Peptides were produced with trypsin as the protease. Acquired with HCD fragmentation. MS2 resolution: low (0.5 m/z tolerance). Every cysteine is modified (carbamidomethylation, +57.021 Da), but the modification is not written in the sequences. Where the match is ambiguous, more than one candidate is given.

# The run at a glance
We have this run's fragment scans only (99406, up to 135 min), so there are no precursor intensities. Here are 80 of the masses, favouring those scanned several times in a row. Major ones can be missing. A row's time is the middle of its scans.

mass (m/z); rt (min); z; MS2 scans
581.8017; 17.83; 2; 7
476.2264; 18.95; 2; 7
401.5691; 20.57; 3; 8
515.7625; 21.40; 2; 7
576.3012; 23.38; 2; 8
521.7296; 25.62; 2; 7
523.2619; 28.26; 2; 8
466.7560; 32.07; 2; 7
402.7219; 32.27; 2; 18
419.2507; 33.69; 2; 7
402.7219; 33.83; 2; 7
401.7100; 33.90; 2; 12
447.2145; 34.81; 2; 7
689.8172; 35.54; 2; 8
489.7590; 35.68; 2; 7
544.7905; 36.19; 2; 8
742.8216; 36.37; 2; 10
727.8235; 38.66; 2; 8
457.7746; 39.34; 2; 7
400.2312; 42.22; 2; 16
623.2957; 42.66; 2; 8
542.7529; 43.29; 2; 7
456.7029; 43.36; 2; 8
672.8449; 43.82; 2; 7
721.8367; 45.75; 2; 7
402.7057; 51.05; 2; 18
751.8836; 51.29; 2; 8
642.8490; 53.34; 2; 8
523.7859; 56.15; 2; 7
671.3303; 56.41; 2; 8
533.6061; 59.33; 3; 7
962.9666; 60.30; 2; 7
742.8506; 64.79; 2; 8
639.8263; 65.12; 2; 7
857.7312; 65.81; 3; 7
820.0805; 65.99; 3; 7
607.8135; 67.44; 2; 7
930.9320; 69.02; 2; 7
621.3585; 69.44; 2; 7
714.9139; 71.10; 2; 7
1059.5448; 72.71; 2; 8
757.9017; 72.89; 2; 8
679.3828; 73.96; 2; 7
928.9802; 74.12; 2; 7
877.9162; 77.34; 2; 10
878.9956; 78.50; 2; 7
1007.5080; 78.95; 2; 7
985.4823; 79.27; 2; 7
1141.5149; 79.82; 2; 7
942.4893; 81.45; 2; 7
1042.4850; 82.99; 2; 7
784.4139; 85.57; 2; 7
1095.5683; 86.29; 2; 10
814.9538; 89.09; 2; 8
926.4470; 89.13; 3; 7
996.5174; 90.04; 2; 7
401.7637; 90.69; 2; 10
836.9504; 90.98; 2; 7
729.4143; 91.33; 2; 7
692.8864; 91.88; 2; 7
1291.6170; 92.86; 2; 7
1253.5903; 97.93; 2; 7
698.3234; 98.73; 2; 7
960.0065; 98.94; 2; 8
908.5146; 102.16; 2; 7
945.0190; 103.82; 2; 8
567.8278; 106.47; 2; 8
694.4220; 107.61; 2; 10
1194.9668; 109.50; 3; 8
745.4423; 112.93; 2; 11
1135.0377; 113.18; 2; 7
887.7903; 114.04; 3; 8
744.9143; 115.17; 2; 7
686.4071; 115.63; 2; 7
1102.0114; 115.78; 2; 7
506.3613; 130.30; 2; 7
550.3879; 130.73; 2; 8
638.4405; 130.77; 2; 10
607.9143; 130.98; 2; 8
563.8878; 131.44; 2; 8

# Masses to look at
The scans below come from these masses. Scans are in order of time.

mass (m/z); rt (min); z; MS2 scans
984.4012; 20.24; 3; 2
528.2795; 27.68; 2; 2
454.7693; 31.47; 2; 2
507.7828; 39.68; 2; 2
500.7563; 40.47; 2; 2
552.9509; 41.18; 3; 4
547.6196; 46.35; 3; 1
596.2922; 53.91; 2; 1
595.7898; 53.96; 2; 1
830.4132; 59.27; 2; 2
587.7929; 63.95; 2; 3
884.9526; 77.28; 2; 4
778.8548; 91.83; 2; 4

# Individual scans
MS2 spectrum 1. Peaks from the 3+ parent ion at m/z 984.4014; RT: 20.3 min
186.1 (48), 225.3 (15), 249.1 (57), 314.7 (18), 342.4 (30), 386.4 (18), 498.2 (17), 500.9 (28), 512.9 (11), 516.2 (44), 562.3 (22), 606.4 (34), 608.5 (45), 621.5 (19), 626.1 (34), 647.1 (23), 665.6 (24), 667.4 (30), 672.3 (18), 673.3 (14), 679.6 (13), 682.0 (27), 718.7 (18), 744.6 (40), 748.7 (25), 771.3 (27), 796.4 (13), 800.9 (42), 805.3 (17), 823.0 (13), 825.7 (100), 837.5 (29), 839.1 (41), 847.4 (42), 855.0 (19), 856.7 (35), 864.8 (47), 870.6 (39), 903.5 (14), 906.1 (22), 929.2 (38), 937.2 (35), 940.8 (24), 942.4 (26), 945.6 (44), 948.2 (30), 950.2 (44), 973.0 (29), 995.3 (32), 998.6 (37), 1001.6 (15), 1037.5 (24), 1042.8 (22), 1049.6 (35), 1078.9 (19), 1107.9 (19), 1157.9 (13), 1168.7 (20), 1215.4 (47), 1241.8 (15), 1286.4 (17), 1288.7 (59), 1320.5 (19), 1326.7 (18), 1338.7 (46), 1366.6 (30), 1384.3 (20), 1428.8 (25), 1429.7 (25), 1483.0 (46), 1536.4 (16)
Peak assignments: no ion series assigned
Peptide candidates: no peptide assigned

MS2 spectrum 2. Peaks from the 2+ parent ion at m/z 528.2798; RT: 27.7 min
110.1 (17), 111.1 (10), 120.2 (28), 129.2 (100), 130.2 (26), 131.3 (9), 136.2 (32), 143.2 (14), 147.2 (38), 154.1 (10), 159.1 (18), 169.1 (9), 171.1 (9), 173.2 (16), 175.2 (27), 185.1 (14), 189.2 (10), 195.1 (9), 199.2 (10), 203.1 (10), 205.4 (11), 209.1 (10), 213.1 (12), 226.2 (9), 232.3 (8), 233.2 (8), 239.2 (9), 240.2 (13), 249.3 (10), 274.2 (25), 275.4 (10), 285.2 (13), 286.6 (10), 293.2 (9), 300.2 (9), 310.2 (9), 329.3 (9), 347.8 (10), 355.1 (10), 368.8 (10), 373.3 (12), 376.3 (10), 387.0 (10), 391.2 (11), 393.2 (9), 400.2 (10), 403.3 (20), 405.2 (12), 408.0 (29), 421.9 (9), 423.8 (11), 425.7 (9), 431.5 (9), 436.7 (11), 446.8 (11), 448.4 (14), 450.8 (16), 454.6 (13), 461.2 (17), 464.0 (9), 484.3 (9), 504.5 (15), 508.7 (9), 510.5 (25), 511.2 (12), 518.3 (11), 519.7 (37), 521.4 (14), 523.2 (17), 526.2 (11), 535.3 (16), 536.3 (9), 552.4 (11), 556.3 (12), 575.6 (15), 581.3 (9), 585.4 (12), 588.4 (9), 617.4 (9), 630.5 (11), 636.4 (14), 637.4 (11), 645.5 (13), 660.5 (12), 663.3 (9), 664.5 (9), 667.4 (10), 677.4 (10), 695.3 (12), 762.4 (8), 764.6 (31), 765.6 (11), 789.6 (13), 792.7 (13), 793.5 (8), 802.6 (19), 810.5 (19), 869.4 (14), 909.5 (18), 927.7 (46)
Peak assignments: 120.2 -> imm(F), 129.2 -> y1-H2O, 136.2 -> imm(Y), 147.2 -> y1, 274.2 -> b2-H2O, 376.3 -> y3-NH3, 393.2 -> y3, 403.3 -> b3-NH3, 518.3 -> b4-NH3, 519.7 -> prec-H2O^2+, 521.4 -> y4, 535.3 -> b4, 636.4 -> y5, 663.3 -> b5, 764.6 -> y6, 765.6 -> y6 isotope, 810.5 -> b6, 909.5 -> b7, 927.7 -> y7
Peptide candidates: {"KYQDQFVK": "99%"}

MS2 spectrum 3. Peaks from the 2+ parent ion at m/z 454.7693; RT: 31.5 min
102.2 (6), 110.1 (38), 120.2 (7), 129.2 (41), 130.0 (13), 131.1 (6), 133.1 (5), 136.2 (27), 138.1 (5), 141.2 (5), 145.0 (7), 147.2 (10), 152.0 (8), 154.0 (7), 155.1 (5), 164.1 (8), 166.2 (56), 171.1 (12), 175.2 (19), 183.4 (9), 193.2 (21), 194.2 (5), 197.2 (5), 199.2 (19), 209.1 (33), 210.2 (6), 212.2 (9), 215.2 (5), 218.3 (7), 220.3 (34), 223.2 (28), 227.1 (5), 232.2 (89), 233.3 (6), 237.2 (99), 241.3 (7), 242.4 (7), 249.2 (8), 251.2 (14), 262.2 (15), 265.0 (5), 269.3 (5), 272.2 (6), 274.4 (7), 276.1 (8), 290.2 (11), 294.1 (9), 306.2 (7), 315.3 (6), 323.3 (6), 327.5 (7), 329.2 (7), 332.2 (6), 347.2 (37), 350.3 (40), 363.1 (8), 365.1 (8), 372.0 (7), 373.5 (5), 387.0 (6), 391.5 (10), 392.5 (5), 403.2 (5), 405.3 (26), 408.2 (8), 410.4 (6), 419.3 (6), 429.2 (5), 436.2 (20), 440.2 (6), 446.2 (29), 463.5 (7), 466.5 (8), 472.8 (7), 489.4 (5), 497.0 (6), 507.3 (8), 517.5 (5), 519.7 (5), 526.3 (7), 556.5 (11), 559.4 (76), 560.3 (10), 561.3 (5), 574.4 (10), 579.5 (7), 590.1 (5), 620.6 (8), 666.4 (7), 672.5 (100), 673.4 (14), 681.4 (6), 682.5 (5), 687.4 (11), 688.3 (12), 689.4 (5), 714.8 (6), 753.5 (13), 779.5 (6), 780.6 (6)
Peak assignments: 110.1 -> imm(H), 175.2 -> y1, 209.1 -> a2, 215.2 -> y2-NH3, 232.2 -> y2, 237.2 -> b2, 329.2 -> y3-H2O, 347.2 -> y3, 350.3 -> b3, 405.3 -> y7^2+, 559.4 -> y5, 560.3 -> y5 isotope, 672.5 -> y6, 673.4 -> y6 isotope
Peptide candidates: {"VHIIVN(+0.98)GR": "99%"}

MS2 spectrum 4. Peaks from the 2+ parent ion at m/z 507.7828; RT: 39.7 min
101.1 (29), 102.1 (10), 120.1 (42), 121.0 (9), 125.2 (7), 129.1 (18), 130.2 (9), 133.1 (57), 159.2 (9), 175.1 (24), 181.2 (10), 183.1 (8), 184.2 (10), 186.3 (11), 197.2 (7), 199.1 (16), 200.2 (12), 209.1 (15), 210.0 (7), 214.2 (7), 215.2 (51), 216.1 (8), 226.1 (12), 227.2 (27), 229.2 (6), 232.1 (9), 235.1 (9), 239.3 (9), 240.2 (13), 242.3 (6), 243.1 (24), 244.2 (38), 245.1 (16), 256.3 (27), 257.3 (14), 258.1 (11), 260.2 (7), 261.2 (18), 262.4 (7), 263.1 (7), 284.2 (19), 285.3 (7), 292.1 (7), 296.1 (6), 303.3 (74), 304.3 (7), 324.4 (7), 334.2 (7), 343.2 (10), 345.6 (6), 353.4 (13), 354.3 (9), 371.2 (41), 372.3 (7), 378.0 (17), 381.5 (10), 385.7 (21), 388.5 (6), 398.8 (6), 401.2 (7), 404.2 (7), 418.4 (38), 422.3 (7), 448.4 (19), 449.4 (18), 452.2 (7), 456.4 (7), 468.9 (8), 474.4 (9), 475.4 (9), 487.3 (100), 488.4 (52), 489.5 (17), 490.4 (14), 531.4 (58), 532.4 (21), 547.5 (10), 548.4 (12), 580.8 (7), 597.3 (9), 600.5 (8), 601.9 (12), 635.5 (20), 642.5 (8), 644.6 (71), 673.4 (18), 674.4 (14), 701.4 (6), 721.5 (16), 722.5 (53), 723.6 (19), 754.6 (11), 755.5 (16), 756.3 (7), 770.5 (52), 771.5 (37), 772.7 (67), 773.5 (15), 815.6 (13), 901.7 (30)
Peak assignments: 175.1 -> y1, 215.2 -> a2, 243.1 -> b2, 303.3 -> y2, 343.2 -> a3, 353.4 -> b3-H2O, 371.2 -> b3, 372.3 -> b3 isotope, 401.2 -> y3-NH3, 418.4 -> y3, 456.4 -> a4, 531.4 -> y4, 532.4 -> y4 isotope, 597.3 -> b5, 644.6 -> y5, 772.7 -> y6, 773.5 -> y6 isotope, 901.7 -> y7
Peptide candidates: {"IEQIIDQR": "99%"}

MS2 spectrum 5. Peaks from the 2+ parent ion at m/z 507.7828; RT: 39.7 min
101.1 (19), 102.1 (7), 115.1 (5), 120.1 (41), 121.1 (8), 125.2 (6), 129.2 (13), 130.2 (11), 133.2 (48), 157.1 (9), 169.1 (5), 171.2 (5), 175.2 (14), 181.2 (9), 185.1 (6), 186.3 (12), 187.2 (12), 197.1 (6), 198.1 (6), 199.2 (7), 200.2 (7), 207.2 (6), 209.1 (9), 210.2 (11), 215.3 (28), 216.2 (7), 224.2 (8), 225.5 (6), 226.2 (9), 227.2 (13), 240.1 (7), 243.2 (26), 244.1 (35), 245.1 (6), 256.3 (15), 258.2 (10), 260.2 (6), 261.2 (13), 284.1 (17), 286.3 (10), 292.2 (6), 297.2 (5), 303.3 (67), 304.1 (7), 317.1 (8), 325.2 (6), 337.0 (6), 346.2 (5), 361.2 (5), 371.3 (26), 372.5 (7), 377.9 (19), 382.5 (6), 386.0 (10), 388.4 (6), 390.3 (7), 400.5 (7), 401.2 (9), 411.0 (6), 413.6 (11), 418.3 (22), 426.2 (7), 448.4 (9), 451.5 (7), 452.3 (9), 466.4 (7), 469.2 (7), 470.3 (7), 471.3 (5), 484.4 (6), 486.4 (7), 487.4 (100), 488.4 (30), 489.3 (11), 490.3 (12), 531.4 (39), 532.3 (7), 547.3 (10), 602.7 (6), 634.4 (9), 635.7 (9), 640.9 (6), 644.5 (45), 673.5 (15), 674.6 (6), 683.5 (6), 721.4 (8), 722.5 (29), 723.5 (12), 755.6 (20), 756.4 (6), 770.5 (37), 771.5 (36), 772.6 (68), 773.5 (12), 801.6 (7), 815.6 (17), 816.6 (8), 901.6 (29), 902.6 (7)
Same precursor as scan 4 and at about the same time. The peaks in common include scan 4's b3, y1, y2, y3, y4, y5, y6 and y7.
Peak assignments: 157.1 -> y1-H2O, 175.2 -> y1, 215.3 -> a2, 243.2 -> b2, 303.3 -> y2, 371.3 -> b3, 401.2 -> y3-NH3, 418.3 -> y3, 466.4 -> b4-H2O, 484.4 -> b4, 531.4 -> y4, 532.3 -> y4 isotope, 644.5 -> y5, 772.6 -> y6, 773.5 -> y6 isotope, 901.6 -> y7, 902.6 -> y7 isotope
Peptide candidates: {"IEQIIDQR": "99%"}

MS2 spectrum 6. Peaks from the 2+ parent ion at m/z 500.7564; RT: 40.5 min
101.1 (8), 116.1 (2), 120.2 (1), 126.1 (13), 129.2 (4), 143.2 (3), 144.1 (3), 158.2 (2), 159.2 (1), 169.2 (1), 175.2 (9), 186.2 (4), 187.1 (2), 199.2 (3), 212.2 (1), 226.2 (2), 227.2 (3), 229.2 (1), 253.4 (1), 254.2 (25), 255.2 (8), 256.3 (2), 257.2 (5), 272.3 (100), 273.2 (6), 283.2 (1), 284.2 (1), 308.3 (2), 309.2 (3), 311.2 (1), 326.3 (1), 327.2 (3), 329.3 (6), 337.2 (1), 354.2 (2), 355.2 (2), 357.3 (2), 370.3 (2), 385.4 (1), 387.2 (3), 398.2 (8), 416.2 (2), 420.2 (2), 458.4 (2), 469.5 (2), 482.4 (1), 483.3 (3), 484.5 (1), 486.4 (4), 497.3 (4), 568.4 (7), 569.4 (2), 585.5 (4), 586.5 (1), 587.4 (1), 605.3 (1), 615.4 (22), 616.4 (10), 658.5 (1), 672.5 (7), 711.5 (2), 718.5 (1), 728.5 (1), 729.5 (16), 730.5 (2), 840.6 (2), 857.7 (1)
Peak assignments: 175.2 -> y1, 199.2 -> b2-NH3, 254.2 -> y2-H2O, 272.3 -> y2, 329.3 -> y3
Peptide candidates: {"SQGQGRGGPR as its M+1 isotope": "60%"}

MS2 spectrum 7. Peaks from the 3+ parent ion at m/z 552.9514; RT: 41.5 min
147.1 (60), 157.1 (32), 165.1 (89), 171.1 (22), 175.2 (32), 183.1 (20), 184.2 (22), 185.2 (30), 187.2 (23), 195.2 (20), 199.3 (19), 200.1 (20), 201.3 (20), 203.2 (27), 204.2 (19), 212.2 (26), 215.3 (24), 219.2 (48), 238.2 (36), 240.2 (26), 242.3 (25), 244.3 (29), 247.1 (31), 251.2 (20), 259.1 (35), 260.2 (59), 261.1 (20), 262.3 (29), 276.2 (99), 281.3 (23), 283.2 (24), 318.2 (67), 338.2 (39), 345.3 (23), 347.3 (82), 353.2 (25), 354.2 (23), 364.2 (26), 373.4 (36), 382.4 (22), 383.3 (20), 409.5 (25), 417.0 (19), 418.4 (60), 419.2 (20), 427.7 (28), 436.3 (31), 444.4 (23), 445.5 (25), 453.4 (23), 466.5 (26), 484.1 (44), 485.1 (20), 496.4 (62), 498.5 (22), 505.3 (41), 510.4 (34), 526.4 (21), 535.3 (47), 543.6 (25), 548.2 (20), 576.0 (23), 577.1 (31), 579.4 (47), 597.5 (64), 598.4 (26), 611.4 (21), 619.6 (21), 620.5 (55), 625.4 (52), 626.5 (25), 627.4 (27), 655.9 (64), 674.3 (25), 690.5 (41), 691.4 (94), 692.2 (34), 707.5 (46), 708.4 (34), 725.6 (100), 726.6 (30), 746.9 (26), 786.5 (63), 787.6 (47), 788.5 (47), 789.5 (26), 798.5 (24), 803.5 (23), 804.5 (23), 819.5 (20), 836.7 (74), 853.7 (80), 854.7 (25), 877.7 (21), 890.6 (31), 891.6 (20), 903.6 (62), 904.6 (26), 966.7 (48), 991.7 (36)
Peak assignments: 147.1 -> y1, 242.3 -> y2-H2O, 260.2 -> y2, 276.2 -> b2, 347.3 -> b3, 373.4 -> y3, 418.4 -> b4, 419.2 -> b4 isotope, 505.3 -> b5, 510.4 -> y4, 577.1 -> y10^2+, 597.5 -> y5, 598.4 -> y5 isotope, 620.5 -> y11^2+, 655.9 -> y12^2+, 691.4 -> y13^2+, 725.6 -> y6, 726.6 -> y6 isotope, 803.5 -> b8
Peptide candidates: {"M(+15.99)QAASGQLQ(+0.98)QSHLLK": "45%", "M(+15.99)QAASGQ(+0.98)LQQSHLLK": "40%", "M(+15.99)QAASGQLQQ(+0.98)SHLLK": "10%"}
The peaks do not settle the modification site.

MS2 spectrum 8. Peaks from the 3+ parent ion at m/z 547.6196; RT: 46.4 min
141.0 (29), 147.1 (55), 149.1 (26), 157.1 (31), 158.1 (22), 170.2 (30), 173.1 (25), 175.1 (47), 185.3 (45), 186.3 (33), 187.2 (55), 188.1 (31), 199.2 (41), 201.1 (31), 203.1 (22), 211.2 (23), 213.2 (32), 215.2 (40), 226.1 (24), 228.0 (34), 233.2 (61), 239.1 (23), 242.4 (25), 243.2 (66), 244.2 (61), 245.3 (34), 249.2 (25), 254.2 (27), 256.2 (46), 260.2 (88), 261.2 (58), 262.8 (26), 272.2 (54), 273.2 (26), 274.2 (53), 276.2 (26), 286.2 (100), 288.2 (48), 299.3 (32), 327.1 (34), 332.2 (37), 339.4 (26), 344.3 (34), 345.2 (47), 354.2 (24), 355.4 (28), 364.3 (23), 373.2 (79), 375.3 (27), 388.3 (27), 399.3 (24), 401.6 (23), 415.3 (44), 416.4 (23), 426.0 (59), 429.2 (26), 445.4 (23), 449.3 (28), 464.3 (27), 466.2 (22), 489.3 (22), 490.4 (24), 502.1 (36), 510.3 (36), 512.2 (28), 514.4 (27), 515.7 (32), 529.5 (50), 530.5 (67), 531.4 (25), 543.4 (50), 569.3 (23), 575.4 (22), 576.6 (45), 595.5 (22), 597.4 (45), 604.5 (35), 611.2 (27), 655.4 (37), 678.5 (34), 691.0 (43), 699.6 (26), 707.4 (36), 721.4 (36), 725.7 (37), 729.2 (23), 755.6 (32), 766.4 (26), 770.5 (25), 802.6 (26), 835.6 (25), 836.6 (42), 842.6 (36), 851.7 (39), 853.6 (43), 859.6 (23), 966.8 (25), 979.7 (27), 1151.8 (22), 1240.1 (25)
Peak assignments: 147.1 -> y1, 233.2 -> a2, 243.2 -> b2-H2O or y2-NH3, 260.2 -> y2, 332.2 -> b3, 373.2 -> y3, 510.3 -> y4, 576.6 -> y10^2+, 597.4 -> y5, 655.4 -> y12^2+, 691.0 -> y13^2+, 755.6 -> y14^2+, 853.6 -> y7, 1151.8 -> y10
Peptide candidates: {"MQ(+0.98)AASGQLQQSHLLK": "95%"}

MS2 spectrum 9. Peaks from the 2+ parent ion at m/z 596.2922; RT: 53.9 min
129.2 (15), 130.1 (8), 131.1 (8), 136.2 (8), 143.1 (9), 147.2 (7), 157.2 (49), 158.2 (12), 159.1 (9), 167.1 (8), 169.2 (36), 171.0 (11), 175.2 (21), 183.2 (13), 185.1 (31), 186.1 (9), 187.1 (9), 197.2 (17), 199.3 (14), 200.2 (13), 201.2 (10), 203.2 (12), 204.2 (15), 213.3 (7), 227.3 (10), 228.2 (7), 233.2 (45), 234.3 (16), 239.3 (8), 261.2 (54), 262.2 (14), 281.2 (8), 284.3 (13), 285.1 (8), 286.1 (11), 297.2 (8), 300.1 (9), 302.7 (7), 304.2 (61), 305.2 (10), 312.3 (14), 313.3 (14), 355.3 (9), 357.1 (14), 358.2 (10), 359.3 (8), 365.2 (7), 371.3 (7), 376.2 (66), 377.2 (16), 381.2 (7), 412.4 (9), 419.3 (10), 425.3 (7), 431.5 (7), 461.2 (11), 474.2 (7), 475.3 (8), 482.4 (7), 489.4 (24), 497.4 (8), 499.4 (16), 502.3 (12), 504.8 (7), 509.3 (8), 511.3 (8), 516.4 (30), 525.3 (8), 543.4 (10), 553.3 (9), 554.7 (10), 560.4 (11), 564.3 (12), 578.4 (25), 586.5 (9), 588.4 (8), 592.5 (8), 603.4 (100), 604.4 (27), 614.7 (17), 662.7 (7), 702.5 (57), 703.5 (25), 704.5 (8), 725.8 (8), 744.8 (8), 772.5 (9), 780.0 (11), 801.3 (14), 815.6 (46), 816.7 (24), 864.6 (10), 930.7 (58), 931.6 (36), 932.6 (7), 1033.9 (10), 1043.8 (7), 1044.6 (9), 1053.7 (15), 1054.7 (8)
Peak assignments: 157.2 -> y1-H2O, 175.2 -> y1, 233.2 -> a2, 261.2 -> b2, 304.2 -> y2, 376.2 -> b3, 377.2 -> b3 isotope, 419.3 -> y3, 489.4 -> b4, 516.4 -> y4, 588.4 -> b5, 603.4 -> y5, 604.4 -> y5 isotope, 702.5 -> y6, 703.5 -> y6 isotope, 772.5 -> b7, 815.6 -> y7, 816.7 -> y7 isotope, 930.7 -> y8, 931.6 -> y8 isotope, 1043.8 -> y9
Peptide candidates: {"M(+15.99)LDLVSPDER as its M+1 isotope": "99%"}

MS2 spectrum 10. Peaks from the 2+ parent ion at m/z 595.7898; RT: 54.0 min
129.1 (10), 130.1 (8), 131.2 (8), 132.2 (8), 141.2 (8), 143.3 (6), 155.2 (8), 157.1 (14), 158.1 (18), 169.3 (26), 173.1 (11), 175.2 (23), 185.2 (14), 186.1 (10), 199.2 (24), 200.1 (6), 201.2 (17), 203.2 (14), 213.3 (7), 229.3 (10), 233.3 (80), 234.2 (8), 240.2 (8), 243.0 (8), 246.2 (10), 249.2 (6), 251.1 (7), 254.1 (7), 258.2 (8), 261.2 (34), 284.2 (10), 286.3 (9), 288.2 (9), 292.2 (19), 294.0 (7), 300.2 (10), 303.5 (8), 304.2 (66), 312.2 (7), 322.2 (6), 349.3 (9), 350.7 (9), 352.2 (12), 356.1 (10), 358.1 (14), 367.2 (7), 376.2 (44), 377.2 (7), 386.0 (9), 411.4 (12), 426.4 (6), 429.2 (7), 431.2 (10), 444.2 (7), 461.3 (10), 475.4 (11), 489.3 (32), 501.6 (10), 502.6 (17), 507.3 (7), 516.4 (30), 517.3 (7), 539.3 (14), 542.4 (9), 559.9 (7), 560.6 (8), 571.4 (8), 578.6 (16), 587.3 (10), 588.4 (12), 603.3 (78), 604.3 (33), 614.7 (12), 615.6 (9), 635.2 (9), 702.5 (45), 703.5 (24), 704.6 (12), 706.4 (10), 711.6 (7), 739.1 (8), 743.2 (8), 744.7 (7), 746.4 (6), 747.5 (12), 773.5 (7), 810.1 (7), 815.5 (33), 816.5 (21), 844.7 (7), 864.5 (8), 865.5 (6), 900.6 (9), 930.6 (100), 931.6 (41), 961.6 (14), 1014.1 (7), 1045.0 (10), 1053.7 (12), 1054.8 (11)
Peak assignments: 175.2 -> y1, 233.3 -> a2, 261.2 -> b2, 286.3 -> y2-H2O, 304.2 -> y2, 358.1 -> b3-H2O, 376.2 -> b3, 377.2 -> b3 isotope, 461.3 -> a4, 489.3 -> b4, 516.4 -> y4, 517.3 -> y4 isotope, 588.4 -> b5, 603.3 -> y5, 604.3 -> y5 isotope, 702.5 -> y6, 703.5 -> y6 isotope, 815.5 -> y7, 816.5 -> y7 isotope, 930.6 -> y8, 931.6 -> y8 isotope
Peptide candidates: {"M(+15.99)LDLVSPDER": "99%"}

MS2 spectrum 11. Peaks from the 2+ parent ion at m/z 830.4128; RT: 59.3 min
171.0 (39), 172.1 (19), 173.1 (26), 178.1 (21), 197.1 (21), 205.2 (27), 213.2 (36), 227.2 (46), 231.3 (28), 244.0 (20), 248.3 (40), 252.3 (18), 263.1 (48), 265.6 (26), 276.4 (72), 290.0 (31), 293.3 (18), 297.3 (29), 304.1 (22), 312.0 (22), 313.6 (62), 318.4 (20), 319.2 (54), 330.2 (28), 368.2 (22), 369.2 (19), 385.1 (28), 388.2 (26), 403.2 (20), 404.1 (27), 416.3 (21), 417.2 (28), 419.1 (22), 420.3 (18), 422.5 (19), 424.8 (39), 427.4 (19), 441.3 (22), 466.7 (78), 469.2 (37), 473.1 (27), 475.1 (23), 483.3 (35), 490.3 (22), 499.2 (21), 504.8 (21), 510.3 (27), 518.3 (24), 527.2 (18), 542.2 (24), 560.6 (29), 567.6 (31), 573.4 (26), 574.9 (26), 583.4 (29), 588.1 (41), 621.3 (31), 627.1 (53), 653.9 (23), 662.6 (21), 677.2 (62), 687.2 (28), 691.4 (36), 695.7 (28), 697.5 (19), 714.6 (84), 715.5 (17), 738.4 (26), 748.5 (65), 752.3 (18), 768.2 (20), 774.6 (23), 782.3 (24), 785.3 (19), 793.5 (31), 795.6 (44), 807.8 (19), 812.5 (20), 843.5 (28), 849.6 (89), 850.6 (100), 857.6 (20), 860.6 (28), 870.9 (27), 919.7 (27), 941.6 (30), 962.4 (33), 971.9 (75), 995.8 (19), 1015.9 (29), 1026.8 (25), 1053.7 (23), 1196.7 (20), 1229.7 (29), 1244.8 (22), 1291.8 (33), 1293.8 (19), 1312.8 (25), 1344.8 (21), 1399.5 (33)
Peak assignments: 171.0 -> b2, 304.1 -> y2, 691.4 -> y6, 748.5 -> y7, 793.5 -> b8-H2O, 849.6 -> y8, 962.4 -> y9, 1026.8 -> b11, 1291.8 -> y12
Peptide candidates: {"VATPDLTLTGGQSDER": "90%"}

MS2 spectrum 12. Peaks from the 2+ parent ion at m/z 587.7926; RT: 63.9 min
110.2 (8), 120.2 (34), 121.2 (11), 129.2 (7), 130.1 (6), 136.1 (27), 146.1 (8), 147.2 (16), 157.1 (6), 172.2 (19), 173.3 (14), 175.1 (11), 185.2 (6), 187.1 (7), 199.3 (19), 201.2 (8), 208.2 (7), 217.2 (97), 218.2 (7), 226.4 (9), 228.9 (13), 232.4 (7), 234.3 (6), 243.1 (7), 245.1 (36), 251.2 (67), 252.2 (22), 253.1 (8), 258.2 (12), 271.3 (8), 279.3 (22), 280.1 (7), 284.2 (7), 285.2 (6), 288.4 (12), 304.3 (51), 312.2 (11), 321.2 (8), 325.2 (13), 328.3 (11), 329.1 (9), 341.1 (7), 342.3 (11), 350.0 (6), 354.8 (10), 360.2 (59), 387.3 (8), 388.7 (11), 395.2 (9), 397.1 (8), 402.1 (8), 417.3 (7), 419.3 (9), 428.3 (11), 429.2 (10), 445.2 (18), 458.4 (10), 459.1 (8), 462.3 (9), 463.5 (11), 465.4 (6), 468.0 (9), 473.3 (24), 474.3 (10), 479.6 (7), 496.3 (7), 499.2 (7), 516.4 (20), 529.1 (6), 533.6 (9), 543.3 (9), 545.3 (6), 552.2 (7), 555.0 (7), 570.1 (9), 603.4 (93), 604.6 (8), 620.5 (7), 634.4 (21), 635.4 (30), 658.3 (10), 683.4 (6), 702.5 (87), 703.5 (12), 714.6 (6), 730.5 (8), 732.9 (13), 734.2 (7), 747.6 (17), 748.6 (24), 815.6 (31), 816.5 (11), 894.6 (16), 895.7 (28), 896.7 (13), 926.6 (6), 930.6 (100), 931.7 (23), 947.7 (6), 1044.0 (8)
Against scan 10, the neutral mass is about 15.99 Da lighter. Recurring here: that scan's y1, y2, y4, y5, y6, y7 and y8. Moved by the same mass: scan 10's b2 to 245.1, b3 to 360.2, b4 to 473.3.
Peak assignments: 157.1 -> y1-H2O, 175.1 -> y1, 217.2 -> a2, 245.1 -> b2, 304.3 -> y2, 342.3 -> b3-H2O, 360.2 -> b3, 419.3 -> y3, 473.3 -> b4, 474.3 -> b4 isotope, 516.4 -> y4, 603.4 -> y5, 604.6 -> y5 isotope, 702.5 -> y6, 703.5 -> y6 isotope, 815.6 -> y7, 816.5 -> y7 isotope, 930.6 -> y8, 931.7 -> y8 isotope
Peptide candidates: {"MLDLVSPDER": "99%"}

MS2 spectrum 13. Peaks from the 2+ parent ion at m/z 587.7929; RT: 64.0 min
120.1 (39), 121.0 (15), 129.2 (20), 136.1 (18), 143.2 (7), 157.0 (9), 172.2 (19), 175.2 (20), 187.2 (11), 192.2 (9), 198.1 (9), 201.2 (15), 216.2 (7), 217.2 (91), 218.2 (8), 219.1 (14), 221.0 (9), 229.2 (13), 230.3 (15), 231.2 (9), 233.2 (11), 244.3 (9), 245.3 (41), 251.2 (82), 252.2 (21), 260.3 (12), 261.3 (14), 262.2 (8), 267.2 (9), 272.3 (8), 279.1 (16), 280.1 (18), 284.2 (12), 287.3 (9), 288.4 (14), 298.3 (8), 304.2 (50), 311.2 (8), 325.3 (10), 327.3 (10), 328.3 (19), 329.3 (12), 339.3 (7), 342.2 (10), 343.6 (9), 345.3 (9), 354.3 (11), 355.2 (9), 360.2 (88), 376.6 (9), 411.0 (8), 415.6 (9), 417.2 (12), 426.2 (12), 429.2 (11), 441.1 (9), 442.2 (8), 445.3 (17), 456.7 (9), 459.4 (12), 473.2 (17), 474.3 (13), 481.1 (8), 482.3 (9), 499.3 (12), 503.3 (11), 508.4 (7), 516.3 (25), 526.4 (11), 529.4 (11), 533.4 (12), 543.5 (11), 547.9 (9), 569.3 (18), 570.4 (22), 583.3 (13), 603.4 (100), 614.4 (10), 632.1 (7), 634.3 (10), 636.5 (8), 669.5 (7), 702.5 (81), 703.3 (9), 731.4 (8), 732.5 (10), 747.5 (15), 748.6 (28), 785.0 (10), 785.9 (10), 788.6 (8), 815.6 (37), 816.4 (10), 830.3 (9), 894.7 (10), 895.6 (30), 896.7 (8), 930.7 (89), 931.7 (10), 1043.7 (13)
Same precursor as scan 12 and at about the same time. The peaks in common include scan 12's b4, y1, y2, y4, y5, y6, y7 and y8.
Peak assignments: 175.2 -> y1, 217.2 -> a2, 245.3 -> b2, 304.2 -> y2, 342.2 -> b3-H2O, 360.2 -> b3, 445.3 -> a4, 473.2 -> b4, 499.3 -> y4-NH3, 516.3 -> y4, 603.4 -> y5, 702.5 -> y6, 815.6 -> y7, 930.7 -> y8, 931.7 -> y8 isotope, 1043.7 -> y9
Peptide candidates: {"MLDLVSPDER": "99%"}

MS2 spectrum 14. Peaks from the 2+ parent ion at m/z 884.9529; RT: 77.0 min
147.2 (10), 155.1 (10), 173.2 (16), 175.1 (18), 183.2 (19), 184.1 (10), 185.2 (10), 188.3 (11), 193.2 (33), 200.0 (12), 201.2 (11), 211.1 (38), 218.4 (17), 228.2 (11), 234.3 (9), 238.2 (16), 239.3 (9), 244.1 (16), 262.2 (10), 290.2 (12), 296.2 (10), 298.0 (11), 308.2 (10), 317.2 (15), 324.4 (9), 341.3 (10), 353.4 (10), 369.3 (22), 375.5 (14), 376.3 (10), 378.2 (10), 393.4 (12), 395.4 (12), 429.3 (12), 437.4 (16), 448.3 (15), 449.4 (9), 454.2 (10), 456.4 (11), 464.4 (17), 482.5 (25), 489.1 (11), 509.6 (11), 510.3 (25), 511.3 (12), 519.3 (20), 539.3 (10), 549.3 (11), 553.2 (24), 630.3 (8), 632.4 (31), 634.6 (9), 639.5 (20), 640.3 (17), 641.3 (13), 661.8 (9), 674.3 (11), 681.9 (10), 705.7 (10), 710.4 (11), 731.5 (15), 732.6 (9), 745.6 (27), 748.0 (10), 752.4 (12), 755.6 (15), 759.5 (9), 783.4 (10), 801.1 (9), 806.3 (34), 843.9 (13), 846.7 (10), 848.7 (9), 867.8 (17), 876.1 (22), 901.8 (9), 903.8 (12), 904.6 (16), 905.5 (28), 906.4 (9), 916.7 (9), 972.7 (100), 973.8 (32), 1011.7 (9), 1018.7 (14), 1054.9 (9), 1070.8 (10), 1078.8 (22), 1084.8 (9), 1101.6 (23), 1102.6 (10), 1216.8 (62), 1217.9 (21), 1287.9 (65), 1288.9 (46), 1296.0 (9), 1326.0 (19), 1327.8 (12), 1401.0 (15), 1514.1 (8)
Peak assignments: 147.2 -> y1, 218.4 -> y2, 228.2 -> a3, 238.2 -> b3-H2O, 341.3 -> a4, 369.3 -> b4, 448.3 -> y4, 464.4 -> b5-H2O, 482.5 -> b5, 519.3 -> y5, 553.2 -> b6, 632.4 -> y6, 731.5 -> y7, 732.6 -> y7 isotope, 806.3 -> y16^2+, 876.1 -> prec-H2O^2+, 972.7 -> y10, 973.8 -> y10 isotope, 1101.6 -> y11, 1102.6 -> y11 isotope, 1216.8 -> y12, 1217.9 -> y12 isotope, 1287.9 -> y13, 1288.9 -> y13 isotope
Peptide candidates: {"ASPLLADEPGSVLADDAK": "99%"}

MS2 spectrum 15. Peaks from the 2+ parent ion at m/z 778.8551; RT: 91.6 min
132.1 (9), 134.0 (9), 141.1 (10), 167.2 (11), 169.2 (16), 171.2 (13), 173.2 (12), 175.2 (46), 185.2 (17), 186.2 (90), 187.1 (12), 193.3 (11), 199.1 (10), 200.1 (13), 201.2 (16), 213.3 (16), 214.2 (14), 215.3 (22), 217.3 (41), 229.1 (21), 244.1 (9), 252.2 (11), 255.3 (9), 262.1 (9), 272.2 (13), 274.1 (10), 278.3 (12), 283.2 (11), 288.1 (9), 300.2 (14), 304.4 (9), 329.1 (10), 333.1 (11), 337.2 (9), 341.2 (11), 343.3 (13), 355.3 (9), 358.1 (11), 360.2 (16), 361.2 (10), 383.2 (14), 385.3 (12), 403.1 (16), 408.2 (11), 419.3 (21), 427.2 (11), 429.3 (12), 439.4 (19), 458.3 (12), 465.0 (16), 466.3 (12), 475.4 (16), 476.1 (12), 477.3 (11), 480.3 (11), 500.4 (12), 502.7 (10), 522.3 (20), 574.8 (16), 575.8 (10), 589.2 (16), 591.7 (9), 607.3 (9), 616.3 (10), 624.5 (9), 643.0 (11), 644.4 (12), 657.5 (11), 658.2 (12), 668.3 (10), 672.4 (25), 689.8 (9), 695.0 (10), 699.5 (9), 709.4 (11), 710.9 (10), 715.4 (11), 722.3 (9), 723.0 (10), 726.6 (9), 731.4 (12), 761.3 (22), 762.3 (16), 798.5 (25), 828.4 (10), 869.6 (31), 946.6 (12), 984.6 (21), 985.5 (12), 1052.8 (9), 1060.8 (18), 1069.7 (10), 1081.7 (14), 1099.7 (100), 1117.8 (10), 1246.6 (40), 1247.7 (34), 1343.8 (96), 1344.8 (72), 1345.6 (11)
Peak assignments: 175.2 -> y1, 186.2 -> a2, 304.4 -> y2, 458.3 -> b4, 522.3 -> y4, 798.5 -> y6, 869.6 -> y7, 984.6 -> y8, 985.5 -> y8 isotope, 1099.7 -> y9, 1246.6 -> y10, 1247.7 -> y10 isotope, 1343.8 -> y11, 1344.8 -> y11 isotope
Peptide candidates: {"NVPFDDAEFFAER": "99%"}

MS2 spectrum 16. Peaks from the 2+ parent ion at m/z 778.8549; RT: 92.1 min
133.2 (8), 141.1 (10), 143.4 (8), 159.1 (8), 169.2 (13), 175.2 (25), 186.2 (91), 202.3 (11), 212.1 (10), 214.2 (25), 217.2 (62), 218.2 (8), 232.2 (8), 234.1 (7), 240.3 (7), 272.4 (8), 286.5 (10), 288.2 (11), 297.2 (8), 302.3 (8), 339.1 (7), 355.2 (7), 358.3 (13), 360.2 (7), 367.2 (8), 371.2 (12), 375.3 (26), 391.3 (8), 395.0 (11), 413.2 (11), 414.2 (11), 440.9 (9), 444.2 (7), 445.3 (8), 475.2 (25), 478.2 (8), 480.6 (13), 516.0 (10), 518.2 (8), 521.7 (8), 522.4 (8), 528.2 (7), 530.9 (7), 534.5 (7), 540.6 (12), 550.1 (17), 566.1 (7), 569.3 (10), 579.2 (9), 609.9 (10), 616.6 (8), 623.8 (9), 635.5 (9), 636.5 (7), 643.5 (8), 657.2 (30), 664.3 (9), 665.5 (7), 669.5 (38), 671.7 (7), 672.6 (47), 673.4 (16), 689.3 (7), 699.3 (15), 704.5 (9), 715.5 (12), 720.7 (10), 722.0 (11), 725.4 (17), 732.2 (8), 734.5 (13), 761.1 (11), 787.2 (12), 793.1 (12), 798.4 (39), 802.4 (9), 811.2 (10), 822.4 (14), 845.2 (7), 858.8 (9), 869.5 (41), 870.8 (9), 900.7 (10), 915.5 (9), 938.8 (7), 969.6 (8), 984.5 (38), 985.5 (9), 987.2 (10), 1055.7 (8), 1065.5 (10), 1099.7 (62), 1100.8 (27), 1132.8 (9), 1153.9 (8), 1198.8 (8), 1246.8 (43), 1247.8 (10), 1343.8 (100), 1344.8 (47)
Same precursor as scan 15. Shared peaks include scan 15's y1, y4, y6, y7, y8, y9, y10 and y11.
Peak assignments: 175.2 -> y1, 186.2 -> a2, 214.2 -> b2, 375.3 -> y3, 522.4 -> y4, 623.8 -> y10^2+, 669.5 -> y5, 672.6 -> y11^2+, 722.0 -> y12^2+, 798.4 -> y6, 869.5 -> y7, 984.5 -> y8, 985.5 -> y8 isotope, 1099.7 -> y9, 1100.8 -> y9 isotope, 1246.8 -> y10, 1247.8 -> y10 isotope, 1343.8 -> y11, 1344.8 -> y11 isotope
Peptide candidates: {"NVPFDDAEFFAER": "99%"}

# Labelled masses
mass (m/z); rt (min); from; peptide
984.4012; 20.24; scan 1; unknown
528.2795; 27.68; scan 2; KYQDQFVK
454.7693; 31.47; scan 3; VHIIVN(+0.98)GR
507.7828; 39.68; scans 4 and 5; IEQIIDQR
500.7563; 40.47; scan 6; SQGQGRGGPR as its M+1 isotope (uncertain)
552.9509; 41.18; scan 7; M(+15.99)QAASGQLQ(+0.98)QSHLLK (site uncertain)
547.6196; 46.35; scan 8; MQ(+0.98)AASGQLQQSHLLK
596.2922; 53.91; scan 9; M(+15.99)LDLVSPDER as its M+1 isotope
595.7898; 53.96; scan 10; M(+15.99)LDLVSPDER
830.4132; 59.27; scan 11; VATPDLTLTGGQSDER
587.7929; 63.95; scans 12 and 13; MLDLVSPDER
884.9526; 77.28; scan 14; ASPLLADEPGSVLADDAK
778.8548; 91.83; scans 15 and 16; NVPFDDAEFFAER